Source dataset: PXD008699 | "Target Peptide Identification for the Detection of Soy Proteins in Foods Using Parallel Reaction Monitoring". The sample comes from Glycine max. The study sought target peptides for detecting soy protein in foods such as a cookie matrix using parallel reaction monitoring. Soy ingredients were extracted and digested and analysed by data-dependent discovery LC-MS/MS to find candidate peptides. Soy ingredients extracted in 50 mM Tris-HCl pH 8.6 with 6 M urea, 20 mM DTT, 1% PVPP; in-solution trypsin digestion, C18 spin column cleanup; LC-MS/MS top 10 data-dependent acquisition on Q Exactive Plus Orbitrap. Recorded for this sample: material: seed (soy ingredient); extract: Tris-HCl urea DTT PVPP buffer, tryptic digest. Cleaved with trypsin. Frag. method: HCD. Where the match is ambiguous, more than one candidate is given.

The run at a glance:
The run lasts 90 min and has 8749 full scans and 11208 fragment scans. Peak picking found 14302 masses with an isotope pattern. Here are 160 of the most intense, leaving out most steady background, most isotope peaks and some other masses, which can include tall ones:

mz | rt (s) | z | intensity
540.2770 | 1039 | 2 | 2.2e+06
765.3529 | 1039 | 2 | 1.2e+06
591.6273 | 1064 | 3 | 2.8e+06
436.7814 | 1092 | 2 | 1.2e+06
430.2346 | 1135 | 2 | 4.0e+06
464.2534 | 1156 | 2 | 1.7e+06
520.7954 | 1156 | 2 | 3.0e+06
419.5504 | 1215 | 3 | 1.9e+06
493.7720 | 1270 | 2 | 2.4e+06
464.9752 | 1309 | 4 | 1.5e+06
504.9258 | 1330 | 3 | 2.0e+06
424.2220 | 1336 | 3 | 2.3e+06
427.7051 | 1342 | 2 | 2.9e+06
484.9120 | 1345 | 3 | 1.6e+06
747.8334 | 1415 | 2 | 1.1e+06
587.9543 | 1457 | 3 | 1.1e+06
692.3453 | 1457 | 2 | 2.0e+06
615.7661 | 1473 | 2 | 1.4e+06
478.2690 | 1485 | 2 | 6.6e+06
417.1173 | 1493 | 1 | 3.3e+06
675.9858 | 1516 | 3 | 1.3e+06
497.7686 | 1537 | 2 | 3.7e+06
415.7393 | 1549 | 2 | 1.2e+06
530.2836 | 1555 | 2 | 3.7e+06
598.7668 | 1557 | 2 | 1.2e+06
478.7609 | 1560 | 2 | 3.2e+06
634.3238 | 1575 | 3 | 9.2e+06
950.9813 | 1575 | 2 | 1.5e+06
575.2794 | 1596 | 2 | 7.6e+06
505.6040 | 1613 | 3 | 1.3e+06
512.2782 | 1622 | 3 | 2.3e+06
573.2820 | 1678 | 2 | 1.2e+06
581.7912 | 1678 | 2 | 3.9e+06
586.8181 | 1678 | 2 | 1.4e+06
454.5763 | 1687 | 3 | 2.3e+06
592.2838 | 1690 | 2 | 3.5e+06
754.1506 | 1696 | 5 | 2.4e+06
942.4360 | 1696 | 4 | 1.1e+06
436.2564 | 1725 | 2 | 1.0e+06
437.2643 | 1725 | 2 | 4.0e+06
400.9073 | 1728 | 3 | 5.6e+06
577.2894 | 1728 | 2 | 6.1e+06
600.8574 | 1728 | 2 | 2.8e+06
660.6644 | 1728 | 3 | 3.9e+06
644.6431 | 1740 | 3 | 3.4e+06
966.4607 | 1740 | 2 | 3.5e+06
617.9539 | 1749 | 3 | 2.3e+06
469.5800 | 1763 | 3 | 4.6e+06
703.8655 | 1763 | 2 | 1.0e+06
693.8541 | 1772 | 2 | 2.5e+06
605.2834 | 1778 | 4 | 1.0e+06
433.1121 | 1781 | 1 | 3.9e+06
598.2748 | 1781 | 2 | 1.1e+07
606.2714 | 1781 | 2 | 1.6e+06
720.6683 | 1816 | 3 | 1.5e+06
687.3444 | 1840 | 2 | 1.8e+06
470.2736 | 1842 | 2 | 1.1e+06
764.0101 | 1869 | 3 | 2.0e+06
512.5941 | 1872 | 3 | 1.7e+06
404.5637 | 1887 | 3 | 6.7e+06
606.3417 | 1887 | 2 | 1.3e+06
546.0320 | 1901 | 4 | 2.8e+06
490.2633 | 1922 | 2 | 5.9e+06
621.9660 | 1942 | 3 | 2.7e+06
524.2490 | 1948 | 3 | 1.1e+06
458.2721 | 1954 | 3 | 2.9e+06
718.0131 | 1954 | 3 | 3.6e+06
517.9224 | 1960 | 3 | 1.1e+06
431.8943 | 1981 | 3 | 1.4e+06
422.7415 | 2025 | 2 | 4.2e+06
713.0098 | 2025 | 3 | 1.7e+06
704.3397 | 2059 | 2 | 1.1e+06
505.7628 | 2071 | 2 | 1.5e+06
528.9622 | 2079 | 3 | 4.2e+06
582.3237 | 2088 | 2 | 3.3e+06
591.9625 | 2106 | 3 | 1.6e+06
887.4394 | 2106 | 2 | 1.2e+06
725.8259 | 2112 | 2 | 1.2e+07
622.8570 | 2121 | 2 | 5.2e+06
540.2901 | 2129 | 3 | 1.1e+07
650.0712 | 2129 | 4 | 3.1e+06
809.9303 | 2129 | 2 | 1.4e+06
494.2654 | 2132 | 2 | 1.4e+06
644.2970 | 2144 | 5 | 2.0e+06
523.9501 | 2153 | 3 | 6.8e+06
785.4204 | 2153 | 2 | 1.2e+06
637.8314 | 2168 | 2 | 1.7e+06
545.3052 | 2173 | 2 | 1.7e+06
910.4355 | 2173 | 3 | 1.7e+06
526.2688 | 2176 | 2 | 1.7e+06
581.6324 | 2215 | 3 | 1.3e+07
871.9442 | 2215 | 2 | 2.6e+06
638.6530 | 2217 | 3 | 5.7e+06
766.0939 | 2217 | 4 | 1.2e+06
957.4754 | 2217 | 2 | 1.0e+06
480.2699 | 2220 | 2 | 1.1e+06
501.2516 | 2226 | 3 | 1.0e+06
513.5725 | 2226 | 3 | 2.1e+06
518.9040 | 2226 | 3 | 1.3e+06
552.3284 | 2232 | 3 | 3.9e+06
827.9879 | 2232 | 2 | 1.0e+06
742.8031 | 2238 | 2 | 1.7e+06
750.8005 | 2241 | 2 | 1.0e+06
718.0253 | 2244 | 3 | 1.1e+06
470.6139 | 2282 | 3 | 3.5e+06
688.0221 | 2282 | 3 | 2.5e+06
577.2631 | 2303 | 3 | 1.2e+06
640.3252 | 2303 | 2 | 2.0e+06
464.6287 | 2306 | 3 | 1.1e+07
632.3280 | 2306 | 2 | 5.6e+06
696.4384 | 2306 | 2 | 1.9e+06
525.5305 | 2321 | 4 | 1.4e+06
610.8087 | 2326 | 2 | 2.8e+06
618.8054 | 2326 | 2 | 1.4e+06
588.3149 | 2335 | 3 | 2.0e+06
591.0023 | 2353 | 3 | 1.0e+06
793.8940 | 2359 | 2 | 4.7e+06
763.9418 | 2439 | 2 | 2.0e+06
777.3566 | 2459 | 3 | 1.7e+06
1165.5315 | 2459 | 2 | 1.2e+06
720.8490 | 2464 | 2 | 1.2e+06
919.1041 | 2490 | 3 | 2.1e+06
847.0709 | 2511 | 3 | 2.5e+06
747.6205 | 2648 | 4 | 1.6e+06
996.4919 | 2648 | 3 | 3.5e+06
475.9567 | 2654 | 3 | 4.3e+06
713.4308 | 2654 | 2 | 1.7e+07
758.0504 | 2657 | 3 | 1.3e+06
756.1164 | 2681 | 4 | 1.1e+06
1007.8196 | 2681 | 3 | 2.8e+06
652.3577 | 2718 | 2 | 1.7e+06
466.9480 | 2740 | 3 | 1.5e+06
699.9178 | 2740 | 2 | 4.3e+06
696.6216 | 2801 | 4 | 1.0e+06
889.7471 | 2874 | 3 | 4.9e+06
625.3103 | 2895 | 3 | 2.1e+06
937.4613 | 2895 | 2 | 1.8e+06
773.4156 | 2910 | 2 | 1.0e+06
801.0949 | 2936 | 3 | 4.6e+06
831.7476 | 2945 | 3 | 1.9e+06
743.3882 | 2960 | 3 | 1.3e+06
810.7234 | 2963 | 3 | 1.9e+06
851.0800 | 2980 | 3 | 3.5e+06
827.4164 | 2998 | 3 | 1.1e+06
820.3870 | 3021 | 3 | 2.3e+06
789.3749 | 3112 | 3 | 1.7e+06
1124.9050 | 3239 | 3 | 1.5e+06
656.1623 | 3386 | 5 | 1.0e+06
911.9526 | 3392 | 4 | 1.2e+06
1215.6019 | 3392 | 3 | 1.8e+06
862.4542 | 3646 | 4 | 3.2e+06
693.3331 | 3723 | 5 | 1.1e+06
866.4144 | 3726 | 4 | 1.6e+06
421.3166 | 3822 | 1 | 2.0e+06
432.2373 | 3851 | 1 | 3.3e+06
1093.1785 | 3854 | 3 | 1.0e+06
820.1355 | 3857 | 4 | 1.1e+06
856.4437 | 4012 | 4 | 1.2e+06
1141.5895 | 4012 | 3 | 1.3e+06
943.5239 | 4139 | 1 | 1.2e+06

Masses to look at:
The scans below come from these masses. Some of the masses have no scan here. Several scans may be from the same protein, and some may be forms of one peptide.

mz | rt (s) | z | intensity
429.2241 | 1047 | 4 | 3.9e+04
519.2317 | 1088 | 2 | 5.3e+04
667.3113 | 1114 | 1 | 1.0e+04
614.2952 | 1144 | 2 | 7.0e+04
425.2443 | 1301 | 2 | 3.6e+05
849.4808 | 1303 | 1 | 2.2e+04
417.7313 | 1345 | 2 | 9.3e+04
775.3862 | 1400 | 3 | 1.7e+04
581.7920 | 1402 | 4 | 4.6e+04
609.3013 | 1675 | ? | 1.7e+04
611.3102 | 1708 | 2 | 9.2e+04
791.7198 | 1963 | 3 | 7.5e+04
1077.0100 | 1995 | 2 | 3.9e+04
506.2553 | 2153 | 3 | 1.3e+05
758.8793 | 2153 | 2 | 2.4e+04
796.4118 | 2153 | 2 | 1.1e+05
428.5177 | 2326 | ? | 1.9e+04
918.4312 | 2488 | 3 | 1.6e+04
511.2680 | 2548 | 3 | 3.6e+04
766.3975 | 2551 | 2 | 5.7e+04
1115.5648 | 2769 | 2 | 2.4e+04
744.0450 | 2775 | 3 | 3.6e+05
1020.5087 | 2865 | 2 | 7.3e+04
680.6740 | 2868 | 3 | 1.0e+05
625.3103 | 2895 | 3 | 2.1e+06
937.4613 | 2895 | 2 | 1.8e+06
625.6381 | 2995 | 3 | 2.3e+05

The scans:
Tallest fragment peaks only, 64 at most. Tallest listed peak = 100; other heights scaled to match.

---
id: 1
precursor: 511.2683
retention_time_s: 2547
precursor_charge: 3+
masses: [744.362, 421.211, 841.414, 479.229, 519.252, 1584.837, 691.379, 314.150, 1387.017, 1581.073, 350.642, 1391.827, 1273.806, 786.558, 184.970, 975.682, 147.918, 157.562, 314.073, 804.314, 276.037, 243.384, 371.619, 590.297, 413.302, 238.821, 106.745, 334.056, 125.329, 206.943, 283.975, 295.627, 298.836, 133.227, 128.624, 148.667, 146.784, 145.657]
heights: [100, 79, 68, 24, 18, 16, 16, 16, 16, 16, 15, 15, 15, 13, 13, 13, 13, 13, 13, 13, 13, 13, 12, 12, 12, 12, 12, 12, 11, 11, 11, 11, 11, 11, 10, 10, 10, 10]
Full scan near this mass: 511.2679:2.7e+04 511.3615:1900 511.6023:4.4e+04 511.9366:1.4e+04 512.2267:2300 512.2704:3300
Likeliest peptide: PFSFLVPPQESQR
Confidence in the match: 90%
Peak annotations: {"y6": 744.362, "y7 2+": 421.211, "y7": 841.414, "b4": 479.229, "y4": 519.252, "b6": 691.379, "b3-H2O": 314.150}

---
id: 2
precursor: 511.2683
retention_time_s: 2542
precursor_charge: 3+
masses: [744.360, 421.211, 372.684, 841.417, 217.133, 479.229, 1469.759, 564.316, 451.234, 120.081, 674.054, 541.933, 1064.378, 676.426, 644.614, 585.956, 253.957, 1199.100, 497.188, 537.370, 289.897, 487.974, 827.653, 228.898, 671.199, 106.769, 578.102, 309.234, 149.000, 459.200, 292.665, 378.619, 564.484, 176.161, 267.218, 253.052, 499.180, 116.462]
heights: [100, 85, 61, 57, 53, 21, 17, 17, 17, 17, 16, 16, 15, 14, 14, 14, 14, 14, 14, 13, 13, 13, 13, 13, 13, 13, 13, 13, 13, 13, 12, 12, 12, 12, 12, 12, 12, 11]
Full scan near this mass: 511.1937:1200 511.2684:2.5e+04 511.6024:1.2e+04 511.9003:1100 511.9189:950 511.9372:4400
The same precursor as scan 1 and at about the same time. The peaks in common include that scan's b4, y6, y7 and y7 2+.
Likeliest peptide: PFSFLVPPQESQR
Confidence in the match: 65%
Peak annotations: {"y6": 744.360, "y7 2+": 421.211, "y6 2+": 372.684, "y7": 841.417, "a2": 217.133, "b4": 479.229, "a4": 451.234, "imm. F": 120.081}

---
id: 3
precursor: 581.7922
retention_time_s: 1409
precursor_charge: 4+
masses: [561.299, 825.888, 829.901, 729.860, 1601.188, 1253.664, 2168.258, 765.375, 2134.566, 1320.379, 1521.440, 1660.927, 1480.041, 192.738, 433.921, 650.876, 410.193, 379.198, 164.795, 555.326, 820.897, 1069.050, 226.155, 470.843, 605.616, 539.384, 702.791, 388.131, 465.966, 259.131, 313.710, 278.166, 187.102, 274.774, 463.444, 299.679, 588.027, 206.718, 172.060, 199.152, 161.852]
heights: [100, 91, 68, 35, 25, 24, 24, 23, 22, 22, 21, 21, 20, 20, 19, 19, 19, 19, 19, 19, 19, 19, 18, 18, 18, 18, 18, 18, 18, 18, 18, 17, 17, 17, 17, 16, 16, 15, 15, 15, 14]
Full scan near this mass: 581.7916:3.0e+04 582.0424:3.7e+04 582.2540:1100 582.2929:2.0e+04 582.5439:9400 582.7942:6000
Likeliest peptide: KPSQPQEAEERPSEGIGETVR
Confidence in the match: 90%
Peak annotations: {"y5": 561.299, "b15 2+": 825.888, "y15 2+": 829.901, "y13 2+": 729.860, "y14 2+": 765.375, "y15-H2O 2+": 820.897, "b2": 226.155}

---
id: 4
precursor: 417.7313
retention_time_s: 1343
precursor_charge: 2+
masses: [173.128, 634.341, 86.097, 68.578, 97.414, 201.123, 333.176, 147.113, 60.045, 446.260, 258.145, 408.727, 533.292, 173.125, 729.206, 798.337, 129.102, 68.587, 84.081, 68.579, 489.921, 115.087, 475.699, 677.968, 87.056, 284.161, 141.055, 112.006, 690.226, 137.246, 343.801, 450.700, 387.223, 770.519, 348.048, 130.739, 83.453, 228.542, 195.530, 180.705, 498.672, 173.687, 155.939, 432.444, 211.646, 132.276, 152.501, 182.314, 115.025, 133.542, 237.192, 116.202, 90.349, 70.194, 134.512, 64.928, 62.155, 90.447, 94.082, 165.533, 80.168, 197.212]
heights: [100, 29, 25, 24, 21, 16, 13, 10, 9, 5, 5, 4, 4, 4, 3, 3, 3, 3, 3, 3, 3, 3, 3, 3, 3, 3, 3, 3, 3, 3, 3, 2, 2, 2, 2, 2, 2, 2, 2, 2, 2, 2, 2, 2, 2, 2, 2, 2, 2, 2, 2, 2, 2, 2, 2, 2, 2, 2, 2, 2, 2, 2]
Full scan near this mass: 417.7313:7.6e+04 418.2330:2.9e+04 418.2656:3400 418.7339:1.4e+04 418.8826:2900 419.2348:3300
Likeliest peptide: SLTSIGEK
Confidence in the match: 99%
Peak annotations: {"a2": 173.128, "y6": 634.341, "imm. L/I": 86.097, "b2": 201.123, "y3": 333.176, "y1": 147.113, "a1": 60.045, "y4": 446.260, "y2-H2O": 258.145, "precursor-H2O 2+": 408.727, "y5": 533.292, "y1-H2O": 129.102, "imm. K-NH3": 84.081, "b3-H2O": 284.161}

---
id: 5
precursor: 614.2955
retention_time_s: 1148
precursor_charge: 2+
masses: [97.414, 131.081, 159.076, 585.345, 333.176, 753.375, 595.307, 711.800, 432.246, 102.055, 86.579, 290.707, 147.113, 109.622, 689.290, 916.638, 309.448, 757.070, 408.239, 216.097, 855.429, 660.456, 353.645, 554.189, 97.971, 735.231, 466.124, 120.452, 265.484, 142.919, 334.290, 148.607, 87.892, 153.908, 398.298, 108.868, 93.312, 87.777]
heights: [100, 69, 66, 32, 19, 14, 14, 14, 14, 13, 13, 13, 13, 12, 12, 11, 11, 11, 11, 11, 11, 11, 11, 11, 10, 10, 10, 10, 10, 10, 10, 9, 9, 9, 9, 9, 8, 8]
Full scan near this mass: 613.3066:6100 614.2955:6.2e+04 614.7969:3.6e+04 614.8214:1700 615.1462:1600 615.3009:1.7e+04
Likeliest peptide: SAGGTTASYVGEK
Confidence in the match: 99%
Peak annotations: {"a2": 131.081, "b2": 159.076, "y3": 333.176, "y7": 753.375, "y5": 595.307, "y4": 432.246, "imm. E": 102.055, "y1": 147.113, "b3": 216.097}

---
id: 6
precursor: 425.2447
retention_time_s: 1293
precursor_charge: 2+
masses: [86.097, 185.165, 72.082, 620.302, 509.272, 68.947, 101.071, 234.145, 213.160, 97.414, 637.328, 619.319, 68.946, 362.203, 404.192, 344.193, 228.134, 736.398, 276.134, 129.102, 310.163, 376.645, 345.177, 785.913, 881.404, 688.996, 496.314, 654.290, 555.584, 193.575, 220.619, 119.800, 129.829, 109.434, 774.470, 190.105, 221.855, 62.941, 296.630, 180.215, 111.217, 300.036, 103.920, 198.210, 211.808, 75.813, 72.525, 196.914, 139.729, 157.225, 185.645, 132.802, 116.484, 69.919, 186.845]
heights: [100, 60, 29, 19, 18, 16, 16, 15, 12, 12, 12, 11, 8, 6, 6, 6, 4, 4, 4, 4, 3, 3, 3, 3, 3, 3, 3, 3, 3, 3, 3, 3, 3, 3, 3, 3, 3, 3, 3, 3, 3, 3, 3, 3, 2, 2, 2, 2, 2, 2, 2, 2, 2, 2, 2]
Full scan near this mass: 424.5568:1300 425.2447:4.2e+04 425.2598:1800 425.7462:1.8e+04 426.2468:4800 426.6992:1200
Likeliest peptide: IVQFQSK
Confidence in the match: 90%
Peak annotations: {"imm. L/I": 86.097, "a2": 185.165, "imm. V": 72.082, "y5-NH3": 620.302, "y4": 509.272, "imm. Q": 101.071, "y2": 234.145, "b2": 213.160, "y5": 637.328, "y5-H2O": 619.319, "y3": 362.203, "internal QFQ": 404.192, "y3-H2O": 344.193, "internal VQ": 228.134, "y6": 736.398, "internal QF": 276.134, "y1-H2O": 129.102, "y5-H2O 2+": 310.163, "y3-NH3": 345.177}

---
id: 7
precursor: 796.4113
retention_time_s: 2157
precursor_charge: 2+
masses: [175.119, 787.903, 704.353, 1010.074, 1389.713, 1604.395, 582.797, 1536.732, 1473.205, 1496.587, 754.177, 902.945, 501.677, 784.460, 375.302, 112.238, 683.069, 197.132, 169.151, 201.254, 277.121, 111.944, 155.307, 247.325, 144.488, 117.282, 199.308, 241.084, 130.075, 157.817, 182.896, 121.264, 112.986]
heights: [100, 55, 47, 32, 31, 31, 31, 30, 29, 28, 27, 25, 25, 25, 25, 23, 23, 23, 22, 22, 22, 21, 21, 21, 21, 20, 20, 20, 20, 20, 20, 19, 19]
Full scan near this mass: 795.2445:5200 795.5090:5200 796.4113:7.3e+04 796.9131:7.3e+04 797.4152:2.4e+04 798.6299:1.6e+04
Likeliest peptide: no confident match

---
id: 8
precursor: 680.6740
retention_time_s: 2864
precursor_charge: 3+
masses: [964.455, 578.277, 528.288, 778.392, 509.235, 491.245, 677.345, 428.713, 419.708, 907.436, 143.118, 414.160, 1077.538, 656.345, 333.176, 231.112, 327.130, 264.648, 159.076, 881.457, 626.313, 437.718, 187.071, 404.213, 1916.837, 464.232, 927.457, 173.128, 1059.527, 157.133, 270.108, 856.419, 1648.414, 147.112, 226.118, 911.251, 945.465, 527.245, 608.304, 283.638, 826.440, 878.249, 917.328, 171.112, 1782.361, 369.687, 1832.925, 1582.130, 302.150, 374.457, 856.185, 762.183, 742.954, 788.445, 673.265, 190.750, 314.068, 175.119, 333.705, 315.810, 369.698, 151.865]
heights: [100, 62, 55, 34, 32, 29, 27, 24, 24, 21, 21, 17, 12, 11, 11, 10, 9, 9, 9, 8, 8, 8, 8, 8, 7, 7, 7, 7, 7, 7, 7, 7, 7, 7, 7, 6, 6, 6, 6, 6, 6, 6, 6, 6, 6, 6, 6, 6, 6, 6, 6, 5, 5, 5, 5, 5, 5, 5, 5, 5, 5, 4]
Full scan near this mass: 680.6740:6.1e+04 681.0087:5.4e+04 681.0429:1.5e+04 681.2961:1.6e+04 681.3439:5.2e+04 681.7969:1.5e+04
Likeliest peptide: EGTGSIVFTAIGETVSSAGEK
Confidence in the match: 99%
Peak annotations: {"y10": 964.455, "y6": 578.277, "y8": 778.392, "y5": 491.245, "y7": 677.345, "y9": 907.436, "internal IG-CO": 143.118, "b5-H2O": 414.160, "y11": 1077.538, "y3": 333.176, "b4-H2O": 327.130, "a2": 159.076, "b7-H2O": 626.313, "b2": 187.071, "y4": 404.213, "y11-H2O": 1059.527, "b3-H2O": 270.108, "y1": 147.112, "b10-H2O": 945.465, "b6-H2O": 527.245, "internal IG": 171.112}

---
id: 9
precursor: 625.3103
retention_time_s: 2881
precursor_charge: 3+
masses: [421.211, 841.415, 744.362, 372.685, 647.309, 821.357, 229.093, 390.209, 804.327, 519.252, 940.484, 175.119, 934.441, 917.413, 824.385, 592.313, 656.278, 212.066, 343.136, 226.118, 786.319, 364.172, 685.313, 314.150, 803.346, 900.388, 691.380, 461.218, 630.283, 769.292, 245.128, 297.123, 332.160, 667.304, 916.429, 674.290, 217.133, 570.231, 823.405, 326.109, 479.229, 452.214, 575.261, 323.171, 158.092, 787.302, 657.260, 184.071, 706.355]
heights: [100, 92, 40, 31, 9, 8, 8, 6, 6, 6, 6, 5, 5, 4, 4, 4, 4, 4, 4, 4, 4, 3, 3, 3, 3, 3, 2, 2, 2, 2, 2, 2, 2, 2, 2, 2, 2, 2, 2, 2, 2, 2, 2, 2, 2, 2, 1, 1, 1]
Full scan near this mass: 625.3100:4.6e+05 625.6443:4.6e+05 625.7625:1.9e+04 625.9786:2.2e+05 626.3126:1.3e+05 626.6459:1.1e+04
Relative to scan 1, this peptide measures about 342.13 Da heavier. Shared peaks include scan 1's y4, y6, y7 and y7 2+. Shifted by that mass: that scan's b4 to 821.357 (b7 here).
Likeliest peptide: NNNPFSFLVPPQESQR
Confidence in the match: 99%
Peak annotations: {"y7 2+": 421.211, "y7": 841.415, "y6": 744.362, "y6 2+": 372.685, "y5": 647.309, "b7": 821.357, "b2": 229.093, "y3": 390.209, "b7-NH3": 804.327, "y4": 519.252, "y8": 940.484, "y1": 175.119, "b8": 934.441, "b8-NH3": 917.413, "y7-NH3": 824.385, "y10-NH3 2+": 592.313, "b6-H2O": 656.278, "b2-NH3": 212.066, "b3": 343.136, "internal PQ": 226.118, "y6-NH3 2+": 364.172, "internal PFS-H2O": 314.150, "b7-H2O": 803.346, "internal PFSFLV": 691.380, "y5-NH3": 630.283, "internal PF": 245.128, "internal PFS": 332.160, "internal PPQESQ": 667.304, "b8-H2O": 916.429, "b6": 674.290, "internal PF-CO": 217.133, "b5-NH3": 570.231, "b3-NH3": 326.109, "internal PFSF": 479.229, "internal PPQE": 452.214, "internal PPQ": 323.171, "y1-NH3": 158.092, "b6-NH3": 657.260}

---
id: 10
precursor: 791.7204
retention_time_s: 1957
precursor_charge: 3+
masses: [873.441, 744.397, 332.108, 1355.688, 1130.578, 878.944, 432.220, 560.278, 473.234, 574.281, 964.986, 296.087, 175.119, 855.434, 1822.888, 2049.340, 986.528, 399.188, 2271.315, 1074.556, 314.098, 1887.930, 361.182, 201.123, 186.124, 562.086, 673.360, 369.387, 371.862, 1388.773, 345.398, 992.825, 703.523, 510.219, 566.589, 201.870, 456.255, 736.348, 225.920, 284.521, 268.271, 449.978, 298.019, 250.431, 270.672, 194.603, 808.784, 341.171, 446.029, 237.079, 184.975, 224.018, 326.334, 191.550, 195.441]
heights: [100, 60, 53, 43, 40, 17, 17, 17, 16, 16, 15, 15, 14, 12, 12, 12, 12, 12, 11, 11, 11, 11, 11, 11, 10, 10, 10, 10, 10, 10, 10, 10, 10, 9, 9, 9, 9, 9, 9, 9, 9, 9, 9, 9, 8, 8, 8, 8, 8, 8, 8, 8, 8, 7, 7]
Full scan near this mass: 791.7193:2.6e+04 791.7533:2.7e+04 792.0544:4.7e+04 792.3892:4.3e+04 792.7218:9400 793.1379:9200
Likeliest peptide: ESDITAGKDTPQGSIEALQAGER
Confidence in the match: 99%
Peak annotations: {"y8": 873.441, "y7": 744.397, "b3": 332.108, "y13": 1355.688, "y11": 1130.578, "y17 2+": 878.944, "y4": 432.220, "y5": 560.278, "y19 2+": 964.986, "y1": 175.119, "y8-H2O": 855.434, "y9": 986.528, "b3-H2O": 314.098, "y3": 361.182, "internal SI": 201.123, "internal GK": 186.124, "y6": 673.360}

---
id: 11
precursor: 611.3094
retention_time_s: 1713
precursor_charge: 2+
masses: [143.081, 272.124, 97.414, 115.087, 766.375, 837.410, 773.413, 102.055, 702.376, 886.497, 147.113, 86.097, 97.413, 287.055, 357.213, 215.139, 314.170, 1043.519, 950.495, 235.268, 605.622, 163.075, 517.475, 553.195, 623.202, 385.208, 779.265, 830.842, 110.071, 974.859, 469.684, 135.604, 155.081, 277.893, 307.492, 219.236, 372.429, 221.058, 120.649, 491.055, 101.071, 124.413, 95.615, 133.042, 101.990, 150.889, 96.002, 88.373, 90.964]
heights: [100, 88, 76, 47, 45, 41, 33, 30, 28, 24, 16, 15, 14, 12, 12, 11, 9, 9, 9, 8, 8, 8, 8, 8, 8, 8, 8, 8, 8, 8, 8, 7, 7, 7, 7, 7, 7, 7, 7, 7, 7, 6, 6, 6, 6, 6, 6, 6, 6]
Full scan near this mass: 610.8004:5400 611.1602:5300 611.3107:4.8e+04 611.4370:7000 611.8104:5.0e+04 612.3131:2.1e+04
Likeliest peptide: AAELASM(+15.99)SAGAVK
Confidence in the match: 90%
Peak annotations: {"b2": 143.081, "b3": 272.124, "a2": 115.087, "y8": 766.375, "y9": 837.410, "y9-CH4SO": 773.413, "imm. E": 102.055, "y8-CH4SO": 702.376, "y10-CH4SO": 886.497, "y1": 147.113, "imm. L/I": 86.097, "y4-NH3": 357.213, "internal AEL": 314.170, "y10": 950.495, "b4": 385.208}

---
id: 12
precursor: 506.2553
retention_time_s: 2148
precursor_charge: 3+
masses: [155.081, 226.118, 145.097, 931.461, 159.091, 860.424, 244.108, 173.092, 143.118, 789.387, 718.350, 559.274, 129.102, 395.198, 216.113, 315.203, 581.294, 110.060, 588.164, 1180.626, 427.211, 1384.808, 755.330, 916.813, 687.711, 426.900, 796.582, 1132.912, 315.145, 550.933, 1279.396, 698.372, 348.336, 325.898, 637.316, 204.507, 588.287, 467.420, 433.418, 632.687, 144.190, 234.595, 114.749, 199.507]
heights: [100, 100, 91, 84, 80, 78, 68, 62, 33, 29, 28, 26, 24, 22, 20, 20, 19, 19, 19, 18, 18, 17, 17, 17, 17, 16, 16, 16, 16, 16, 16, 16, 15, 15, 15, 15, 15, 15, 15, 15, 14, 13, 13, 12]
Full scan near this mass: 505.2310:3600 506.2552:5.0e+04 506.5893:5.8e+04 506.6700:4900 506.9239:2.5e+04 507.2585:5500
Likeliest peptide: ATAVGWAAAHFSAEK
Confidence in the match: 99%
Peak annotations: {"b2-H2O": 155.081, "b3-H2O": 226.118, "a2": 145.097, "y9": 931.461, "imm. W": 159.091, "y8": 860.424, "internal GW": 244.108, "b2": 173.092, "y7": 789.387, "y6": 718.350, "y10 2+": 559.274, "y1-H2O": 129.102, "y7 2+": 395.198, "internal GW-CO": 216.113, "y5": 581.294, "internal AAHF": 427.211, "internal GWA": 315.145, "y12 2+": 637.316}

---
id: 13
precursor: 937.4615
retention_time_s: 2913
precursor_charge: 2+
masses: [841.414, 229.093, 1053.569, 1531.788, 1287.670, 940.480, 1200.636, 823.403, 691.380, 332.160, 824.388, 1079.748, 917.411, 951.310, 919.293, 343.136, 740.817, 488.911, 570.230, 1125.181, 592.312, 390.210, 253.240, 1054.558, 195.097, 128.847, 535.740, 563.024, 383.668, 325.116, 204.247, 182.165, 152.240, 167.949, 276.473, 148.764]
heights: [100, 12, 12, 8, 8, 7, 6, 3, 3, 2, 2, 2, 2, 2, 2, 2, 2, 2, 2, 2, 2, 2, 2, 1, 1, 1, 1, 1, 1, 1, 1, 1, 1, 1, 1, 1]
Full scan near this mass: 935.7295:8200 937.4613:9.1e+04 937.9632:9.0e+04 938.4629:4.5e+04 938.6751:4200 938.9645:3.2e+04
The same neutral mass as scan 9, at another charge. The peaks in common include scan 9's b2, b3, y3, y7 and y8.
Likeliest peptide: NNNPFSFLVPPQESQR
Confidence in the match: 99%
Peak annotations: {"y7": 841.414, "b2": 229.093, "y9": 1053.569, "y13": 1531.788, "y11": 1287.670, "y8": 940.480, "y10": 1200.636, "y7-H2O": 823.403, "internal PFSFLV": 691.380, "internal PFS": 332.160, "y7-NH3": 824.388, "b8-NH3": 917.411, "b3": 343.136, "b5-NH3": 570.230, "y10-NH3 2+": 592.312, "y3": 390.210}

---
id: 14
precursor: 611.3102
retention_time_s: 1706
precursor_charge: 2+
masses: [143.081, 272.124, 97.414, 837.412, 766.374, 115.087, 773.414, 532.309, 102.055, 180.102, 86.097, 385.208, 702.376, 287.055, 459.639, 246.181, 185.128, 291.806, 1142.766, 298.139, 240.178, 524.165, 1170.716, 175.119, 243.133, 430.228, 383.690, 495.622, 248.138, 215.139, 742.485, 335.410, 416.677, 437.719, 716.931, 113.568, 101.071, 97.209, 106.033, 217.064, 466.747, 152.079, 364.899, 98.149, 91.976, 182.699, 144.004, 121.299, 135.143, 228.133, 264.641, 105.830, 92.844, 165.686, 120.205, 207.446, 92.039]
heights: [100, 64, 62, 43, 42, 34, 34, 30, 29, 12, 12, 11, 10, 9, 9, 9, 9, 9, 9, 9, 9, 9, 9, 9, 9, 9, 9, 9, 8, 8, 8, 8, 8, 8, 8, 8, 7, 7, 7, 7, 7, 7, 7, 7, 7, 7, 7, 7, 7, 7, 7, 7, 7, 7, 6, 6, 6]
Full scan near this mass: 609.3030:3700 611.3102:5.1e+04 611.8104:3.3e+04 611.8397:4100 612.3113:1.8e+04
The same precursor as scan 11 and at about the same time. The peaks in common include that scan's b2, b3, b4, y8 and y9.
Likeliest peptide: AAELASM(+15.99)SAGAVK
Confidence in the match: 99%
Peak annotations: {"b2": 143.081, "b3": 272.124, "y9": 837.412, "y8": 766.374, "a2": 115.087, "y9-CH4SO": 773.414, "y6": 532.309, "imm. E": 102.055, "imm. L/I": 86.097, "b4": 385.208, "y8-CH4SO": 702.376, "y2": 246.181, "internal LA": 185.128, "internal EL": 243.133, "y8 2+": 383.690, "internal EL-CO": 215.139, "y10-H2O 2+": 466.747, "internal GAV": 228.133}

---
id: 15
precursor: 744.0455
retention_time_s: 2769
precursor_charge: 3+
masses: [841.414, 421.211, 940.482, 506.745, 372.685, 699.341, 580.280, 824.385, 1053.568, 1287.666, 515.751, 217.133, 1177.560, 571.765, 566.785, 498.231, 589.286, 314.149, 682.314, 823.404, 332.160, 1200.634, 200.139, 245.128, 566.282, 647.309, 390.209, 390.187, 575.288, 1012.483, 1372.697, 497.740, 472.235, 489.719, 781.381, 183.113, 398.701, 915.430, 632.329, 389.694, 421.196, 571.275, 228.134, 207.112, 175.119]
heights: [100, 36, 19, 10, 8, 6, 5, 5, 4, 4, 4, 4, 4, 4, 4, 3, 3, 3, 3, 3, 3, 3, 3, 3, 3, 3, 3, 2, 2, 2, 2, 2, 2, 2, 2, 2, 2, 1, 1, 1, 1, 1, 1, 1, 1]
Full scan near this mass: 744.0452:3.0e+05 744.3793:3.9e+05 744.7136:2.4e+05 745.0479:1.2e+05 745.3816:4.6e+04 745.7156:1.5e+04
Likeliest peptide: QVKN(+0.98)NNPFSFLVPPQESQR
Confidence in the match: 35%
Other possibilities: QVKNNN(+0.98)PFSFLVPPQESQR, probability 35%; QVKNN(+0.98)NPFSFLVPPQESQR, probability 25%
Peak annotations for the first candidate: {"y7": 841.414, "y7 2+": 421.211, "y8": 940.482, "b9-H2O 2+": 506.745, "y6 2+": 372.685, "b6": 699.341, "b10-H2O 2+": 580.280, "y7-NH3": 824.385, "y9": 1053.568, "y11": 1287.666, "b9 2+": 515.751, "internal PF-CO": 217.133, "b10": 1177.560, "b10 2+": 589.286, "internal PFS-H2O": 314.149, "b6-NH3": 682.314, "y7-H2O": 823.404, "internal PFS": 332.160, "y10": 1200.634, "a2": 200.139, "internal PF": 245.128, "y5": 647.309, "y3": 390.209, "b7-NH3 2+": 390.187, "b9-H2O": 1012.483, "b12-NH3": 1372.697, "b8 2+": 472.235, "b7 2+": 398.701, "b7-H2O 2+": 389.694, "b2": 228.134, "y1": 175.119}

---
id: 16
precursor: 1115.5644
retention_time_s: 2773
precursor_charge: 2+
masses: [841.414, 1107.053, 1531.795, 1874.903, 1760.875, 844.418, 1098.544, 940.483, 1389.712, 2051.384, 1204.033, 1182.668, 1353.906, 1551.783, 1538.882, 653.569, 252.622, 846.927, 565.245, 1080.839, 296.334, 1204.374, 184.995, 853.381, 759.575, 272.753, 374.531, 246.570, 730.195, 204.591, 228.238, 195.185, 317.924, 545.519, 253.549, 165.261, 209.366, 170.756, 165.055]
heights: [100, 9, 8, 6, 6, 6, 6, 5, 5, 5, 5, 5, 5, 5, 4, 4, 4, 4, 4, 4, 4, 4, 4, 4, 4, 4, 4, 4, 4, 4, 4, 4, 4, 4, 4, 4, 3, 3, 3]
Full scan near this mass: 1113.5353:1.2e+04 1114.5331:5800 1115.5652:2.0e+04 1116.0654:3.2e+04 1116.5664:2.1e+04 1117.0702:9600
Likeliest peptide: QVKNN(+0.98)NPFSFLVPPQESQR
Confidence in the match: 45%
Other possibilities: QVKNNN(+0.98)PFSFLVPPQESQR, probability 25%; QVKN(+0.98)NNPFSFLVPPQESQR, probability 15%
Peak annotations for the first candidate: {"y7": 841.414, "precursor-NH3 2+": 1107.053, "y13": 1531.795, "y16": 1874.903, "y15": 1760.875, "y8": 940.483, "b12": 1389.712}

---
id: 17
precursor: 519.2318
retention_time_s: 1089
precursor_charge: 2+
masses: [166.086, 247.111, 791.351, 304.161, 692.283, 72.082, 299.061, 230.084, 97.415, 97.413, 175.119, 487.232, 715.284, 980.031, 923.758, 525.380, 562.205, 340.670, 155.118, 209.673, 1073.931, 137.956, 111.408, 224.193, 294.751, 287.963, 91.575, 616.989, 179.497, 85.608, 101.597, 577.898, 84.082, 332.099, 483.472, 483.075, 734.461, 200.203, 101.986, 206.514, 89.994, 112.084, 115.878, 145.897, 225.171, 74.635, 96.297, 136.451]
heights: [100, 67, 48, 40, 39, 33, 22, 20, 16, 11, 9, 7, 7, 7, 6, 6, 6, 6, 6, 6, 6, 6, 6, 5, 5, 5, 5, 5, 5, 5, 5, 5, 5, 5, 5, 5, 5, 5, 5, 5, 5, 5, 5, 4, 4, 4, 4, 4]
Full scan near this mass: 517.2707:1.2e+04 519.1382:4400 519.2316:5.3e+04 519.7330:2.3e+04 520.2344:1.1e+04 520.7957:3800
Likeliest peptide: VM(+15.99)VSGEDER
Confidence in the match: 99%
Peak annotations: {"b2": 247.111, "y7": 791.351, "y2": 304.161, "y6": 692.283, "imm. V": 72.082, "y1": 175.119, "precursor-CH4SO 2+": 487.232}

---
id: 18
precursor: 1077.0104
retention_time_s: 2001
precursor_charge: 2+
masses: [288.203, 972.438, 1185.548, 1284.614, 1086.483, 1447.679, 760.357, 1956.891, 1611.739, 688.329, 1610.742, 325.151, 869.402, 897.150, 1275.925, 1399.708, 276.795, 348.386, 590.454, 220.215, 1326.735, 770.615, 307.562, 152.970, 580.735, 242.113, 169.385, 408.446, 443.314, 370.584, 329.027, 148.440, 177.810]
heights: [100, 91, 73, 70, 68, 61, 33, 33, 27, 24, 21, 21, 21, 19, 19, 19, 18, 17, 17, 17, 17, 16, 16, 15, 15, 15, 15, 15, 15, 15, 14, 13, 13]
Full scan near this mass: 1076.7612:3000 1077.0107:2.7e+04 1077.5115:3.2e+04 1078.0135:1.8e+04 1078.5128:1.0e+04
Likeliest peptide: no peptide assigned

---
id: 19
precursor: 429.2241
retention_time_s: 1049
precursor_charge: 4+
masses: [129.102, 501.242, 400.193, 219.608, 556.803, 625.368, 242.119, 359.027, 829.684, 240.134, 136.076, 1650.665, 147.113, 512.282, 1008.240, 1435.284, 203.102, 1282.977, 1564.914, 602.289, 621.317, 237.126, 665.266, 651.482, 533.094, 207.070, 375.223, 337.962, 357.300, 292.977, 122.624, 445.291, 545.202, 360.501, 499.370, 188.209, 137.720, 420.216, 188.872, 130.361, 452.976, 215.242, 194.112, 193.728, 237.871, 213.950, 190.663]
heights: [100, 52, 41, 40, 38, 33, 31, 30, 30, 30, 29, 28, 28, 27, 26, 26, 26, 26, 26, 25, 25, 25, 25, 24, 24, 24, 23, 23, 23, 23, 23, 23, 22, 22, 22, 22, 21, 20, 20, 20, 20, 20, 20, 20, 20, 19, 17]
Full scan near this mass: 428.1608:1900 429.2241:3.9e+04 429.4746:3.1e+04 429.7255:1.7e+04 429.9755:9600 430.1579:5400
Likeliest peptide: RENTTTEKEIHVEK
Confidence in the match: 99%
Peak annotations: {"y1-H2O": 129.102, "b4": 501.242, "b3": 400.193, "y9 2+": 556.803, "y5": 625.368, "b4-H2O 2+": 242.119, "y1": 147.113, "y4": 512.282, "b5": 602.289, "y3": 375.223}

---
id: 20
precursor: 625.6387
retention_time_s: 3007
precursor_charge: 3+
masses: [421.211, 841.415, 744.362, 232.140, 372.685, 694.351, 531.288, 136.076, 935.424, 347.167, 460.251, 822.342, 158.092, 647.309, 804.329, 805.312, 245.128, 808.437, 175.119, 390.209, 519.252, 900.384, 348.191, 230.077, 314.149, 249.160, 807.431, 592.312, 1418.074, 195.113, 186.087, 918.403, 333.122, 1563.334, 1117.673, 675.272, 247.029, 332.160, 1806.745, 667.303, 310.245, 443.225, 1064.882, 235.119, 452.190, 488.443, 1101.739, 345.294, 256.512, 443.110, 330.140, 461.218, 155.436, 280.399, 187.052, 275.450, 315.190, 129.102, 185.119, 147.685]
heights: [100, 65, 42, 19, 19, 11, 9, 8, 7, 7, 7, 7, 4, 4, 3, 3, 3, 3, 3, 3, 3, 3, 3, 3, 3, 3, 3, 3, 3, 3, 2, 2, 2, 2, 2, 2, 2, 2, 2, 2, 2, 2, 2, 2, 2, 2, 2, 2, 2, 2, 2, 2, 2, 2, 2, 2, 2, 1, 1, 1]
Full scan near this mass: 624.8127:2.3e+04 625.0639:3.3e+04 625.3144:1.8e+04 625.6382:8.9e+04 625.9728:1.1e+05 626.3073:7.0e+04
Relative to scan 9, the neutral mass is about 0.99 Da heavier. The peaks in common include that scan's y1, y3, y4, y5, y6, y6 2+, y7 and y7 2+. Shifted by that mass: scan 9's b2 to 230.077, b6 to 675.272, b7 to 822.342, b8 to 935.424.
Likeliest peptide: NN(+0.98)NPFSFLVPPQESQR
Confidence in the match: 65%
Other possibilities: N(+0.98)NNPFSFLVPPQESQR, probability 30%
Peak annotations for the first candidate: {"y7 2+": 421.211, "y7": 841.415, "y6": 744.362, "y6 2+": 372.685, "b8": 935.424, "b7": 822.342, "y1-NH3": 158.092, "y5": 647.309, "b7-H2O": 804.329, "b7-NH3": 805.312, "internal PF": 245.128, "y1": 175.119, "y3": 390.209, "y4": 519.252, "internal SFL": 348.191, "b2": 230.077, "internal PFS-H2O": 314.149, "y10-NH3 2+": 592.312, "internal PP": 195.113, "b8-NH3": 918.403, "b6": 675.272, "internal PFS": 332.160, "internal PPQESQ": 667.303}

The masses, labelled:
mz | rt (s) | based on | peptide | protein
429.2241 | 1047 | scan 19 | RENTTTEKEIHVEK | SBP65
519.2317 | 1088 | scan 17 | VM(+15.99)VSGEDER | SBP65
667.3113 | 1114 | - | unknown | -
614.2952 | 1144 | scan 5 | SAGGTTASYVGEK | SBP65
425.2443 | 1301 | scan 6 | IVQFQSK | -
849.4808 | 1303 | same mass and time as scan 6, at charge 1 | IVQFQSK | -
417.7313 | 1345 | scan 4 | SLTSIGEK | SBP65
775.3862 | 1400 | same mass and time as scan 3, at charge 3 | KPSQPQEAEERPSEGIGETVR | SBP65
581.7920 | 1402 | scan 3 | KPSQPQEAEERPSEGIGETVR | SBP65
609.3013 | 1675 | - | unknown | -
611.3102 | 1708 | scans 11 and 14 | AAELASM(+15.99)SAGAVK | SBP65
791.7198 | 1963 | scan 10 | ESDITAGKDTPQGSIEALQAGER | SBP65
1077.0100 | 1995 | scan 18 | unknown | -
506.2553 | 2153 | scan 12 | ATAVGWAAAHFSAEK | SBP65
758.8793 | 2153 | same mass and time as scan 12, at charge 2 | ATAVGWAAAHFSAEK | SBP65
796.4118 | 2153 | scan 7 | unknown | -
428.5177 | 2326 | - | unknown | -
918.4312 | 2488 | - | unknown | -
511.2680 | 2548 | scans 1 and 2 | PFSFLVPPQESQR | GY2
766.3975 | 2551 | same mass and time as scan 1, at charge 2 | PFSFLVPPQESQR | GY2
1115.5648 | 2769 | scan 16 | QVKNN(+0.98)NPFSFLVPPQESQR (site uncertain) | GY2
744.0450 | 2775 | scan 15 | QVKN(+0.98)NNPFSFLVPPQESQR (site uncertain) | GY2
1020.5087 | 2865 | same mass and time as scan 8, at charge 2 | EGTGSIVFTAIGETVSSAGEK | SBP65
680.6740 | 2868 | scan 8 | EGTGSIVFTAIGETVSSAGEK | SBP65
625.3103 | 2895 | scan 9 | NNNPFSFLVPPQESQR | GY2
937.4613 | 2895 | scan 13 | NNNPFSFLVPPQESQR | GY2
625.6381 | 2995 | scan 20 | NN(+0.98)NPFSFLVPPQESQR (site uncertain) | GY2

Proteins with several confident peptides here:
- Scans 1, 9, 13, 15, 16 and 20: 3 peptides of Glycinin G2 (GY2, P04405). These scans cover residues 463-481 of its 485 residues. Scan 2 may belong here too.
- Scans 3, 4, 5, 8, 10, 11, 12, 14, 17 and 19: 9 peptides of Seed biotin-containing protein SBP65 (SBP65, Q39846). These scans cover residues 9-22, 41-63, 322-334, 364-378, 401-413, 442-462, 478-498, 527-534 and 610-618 of its 643 residues.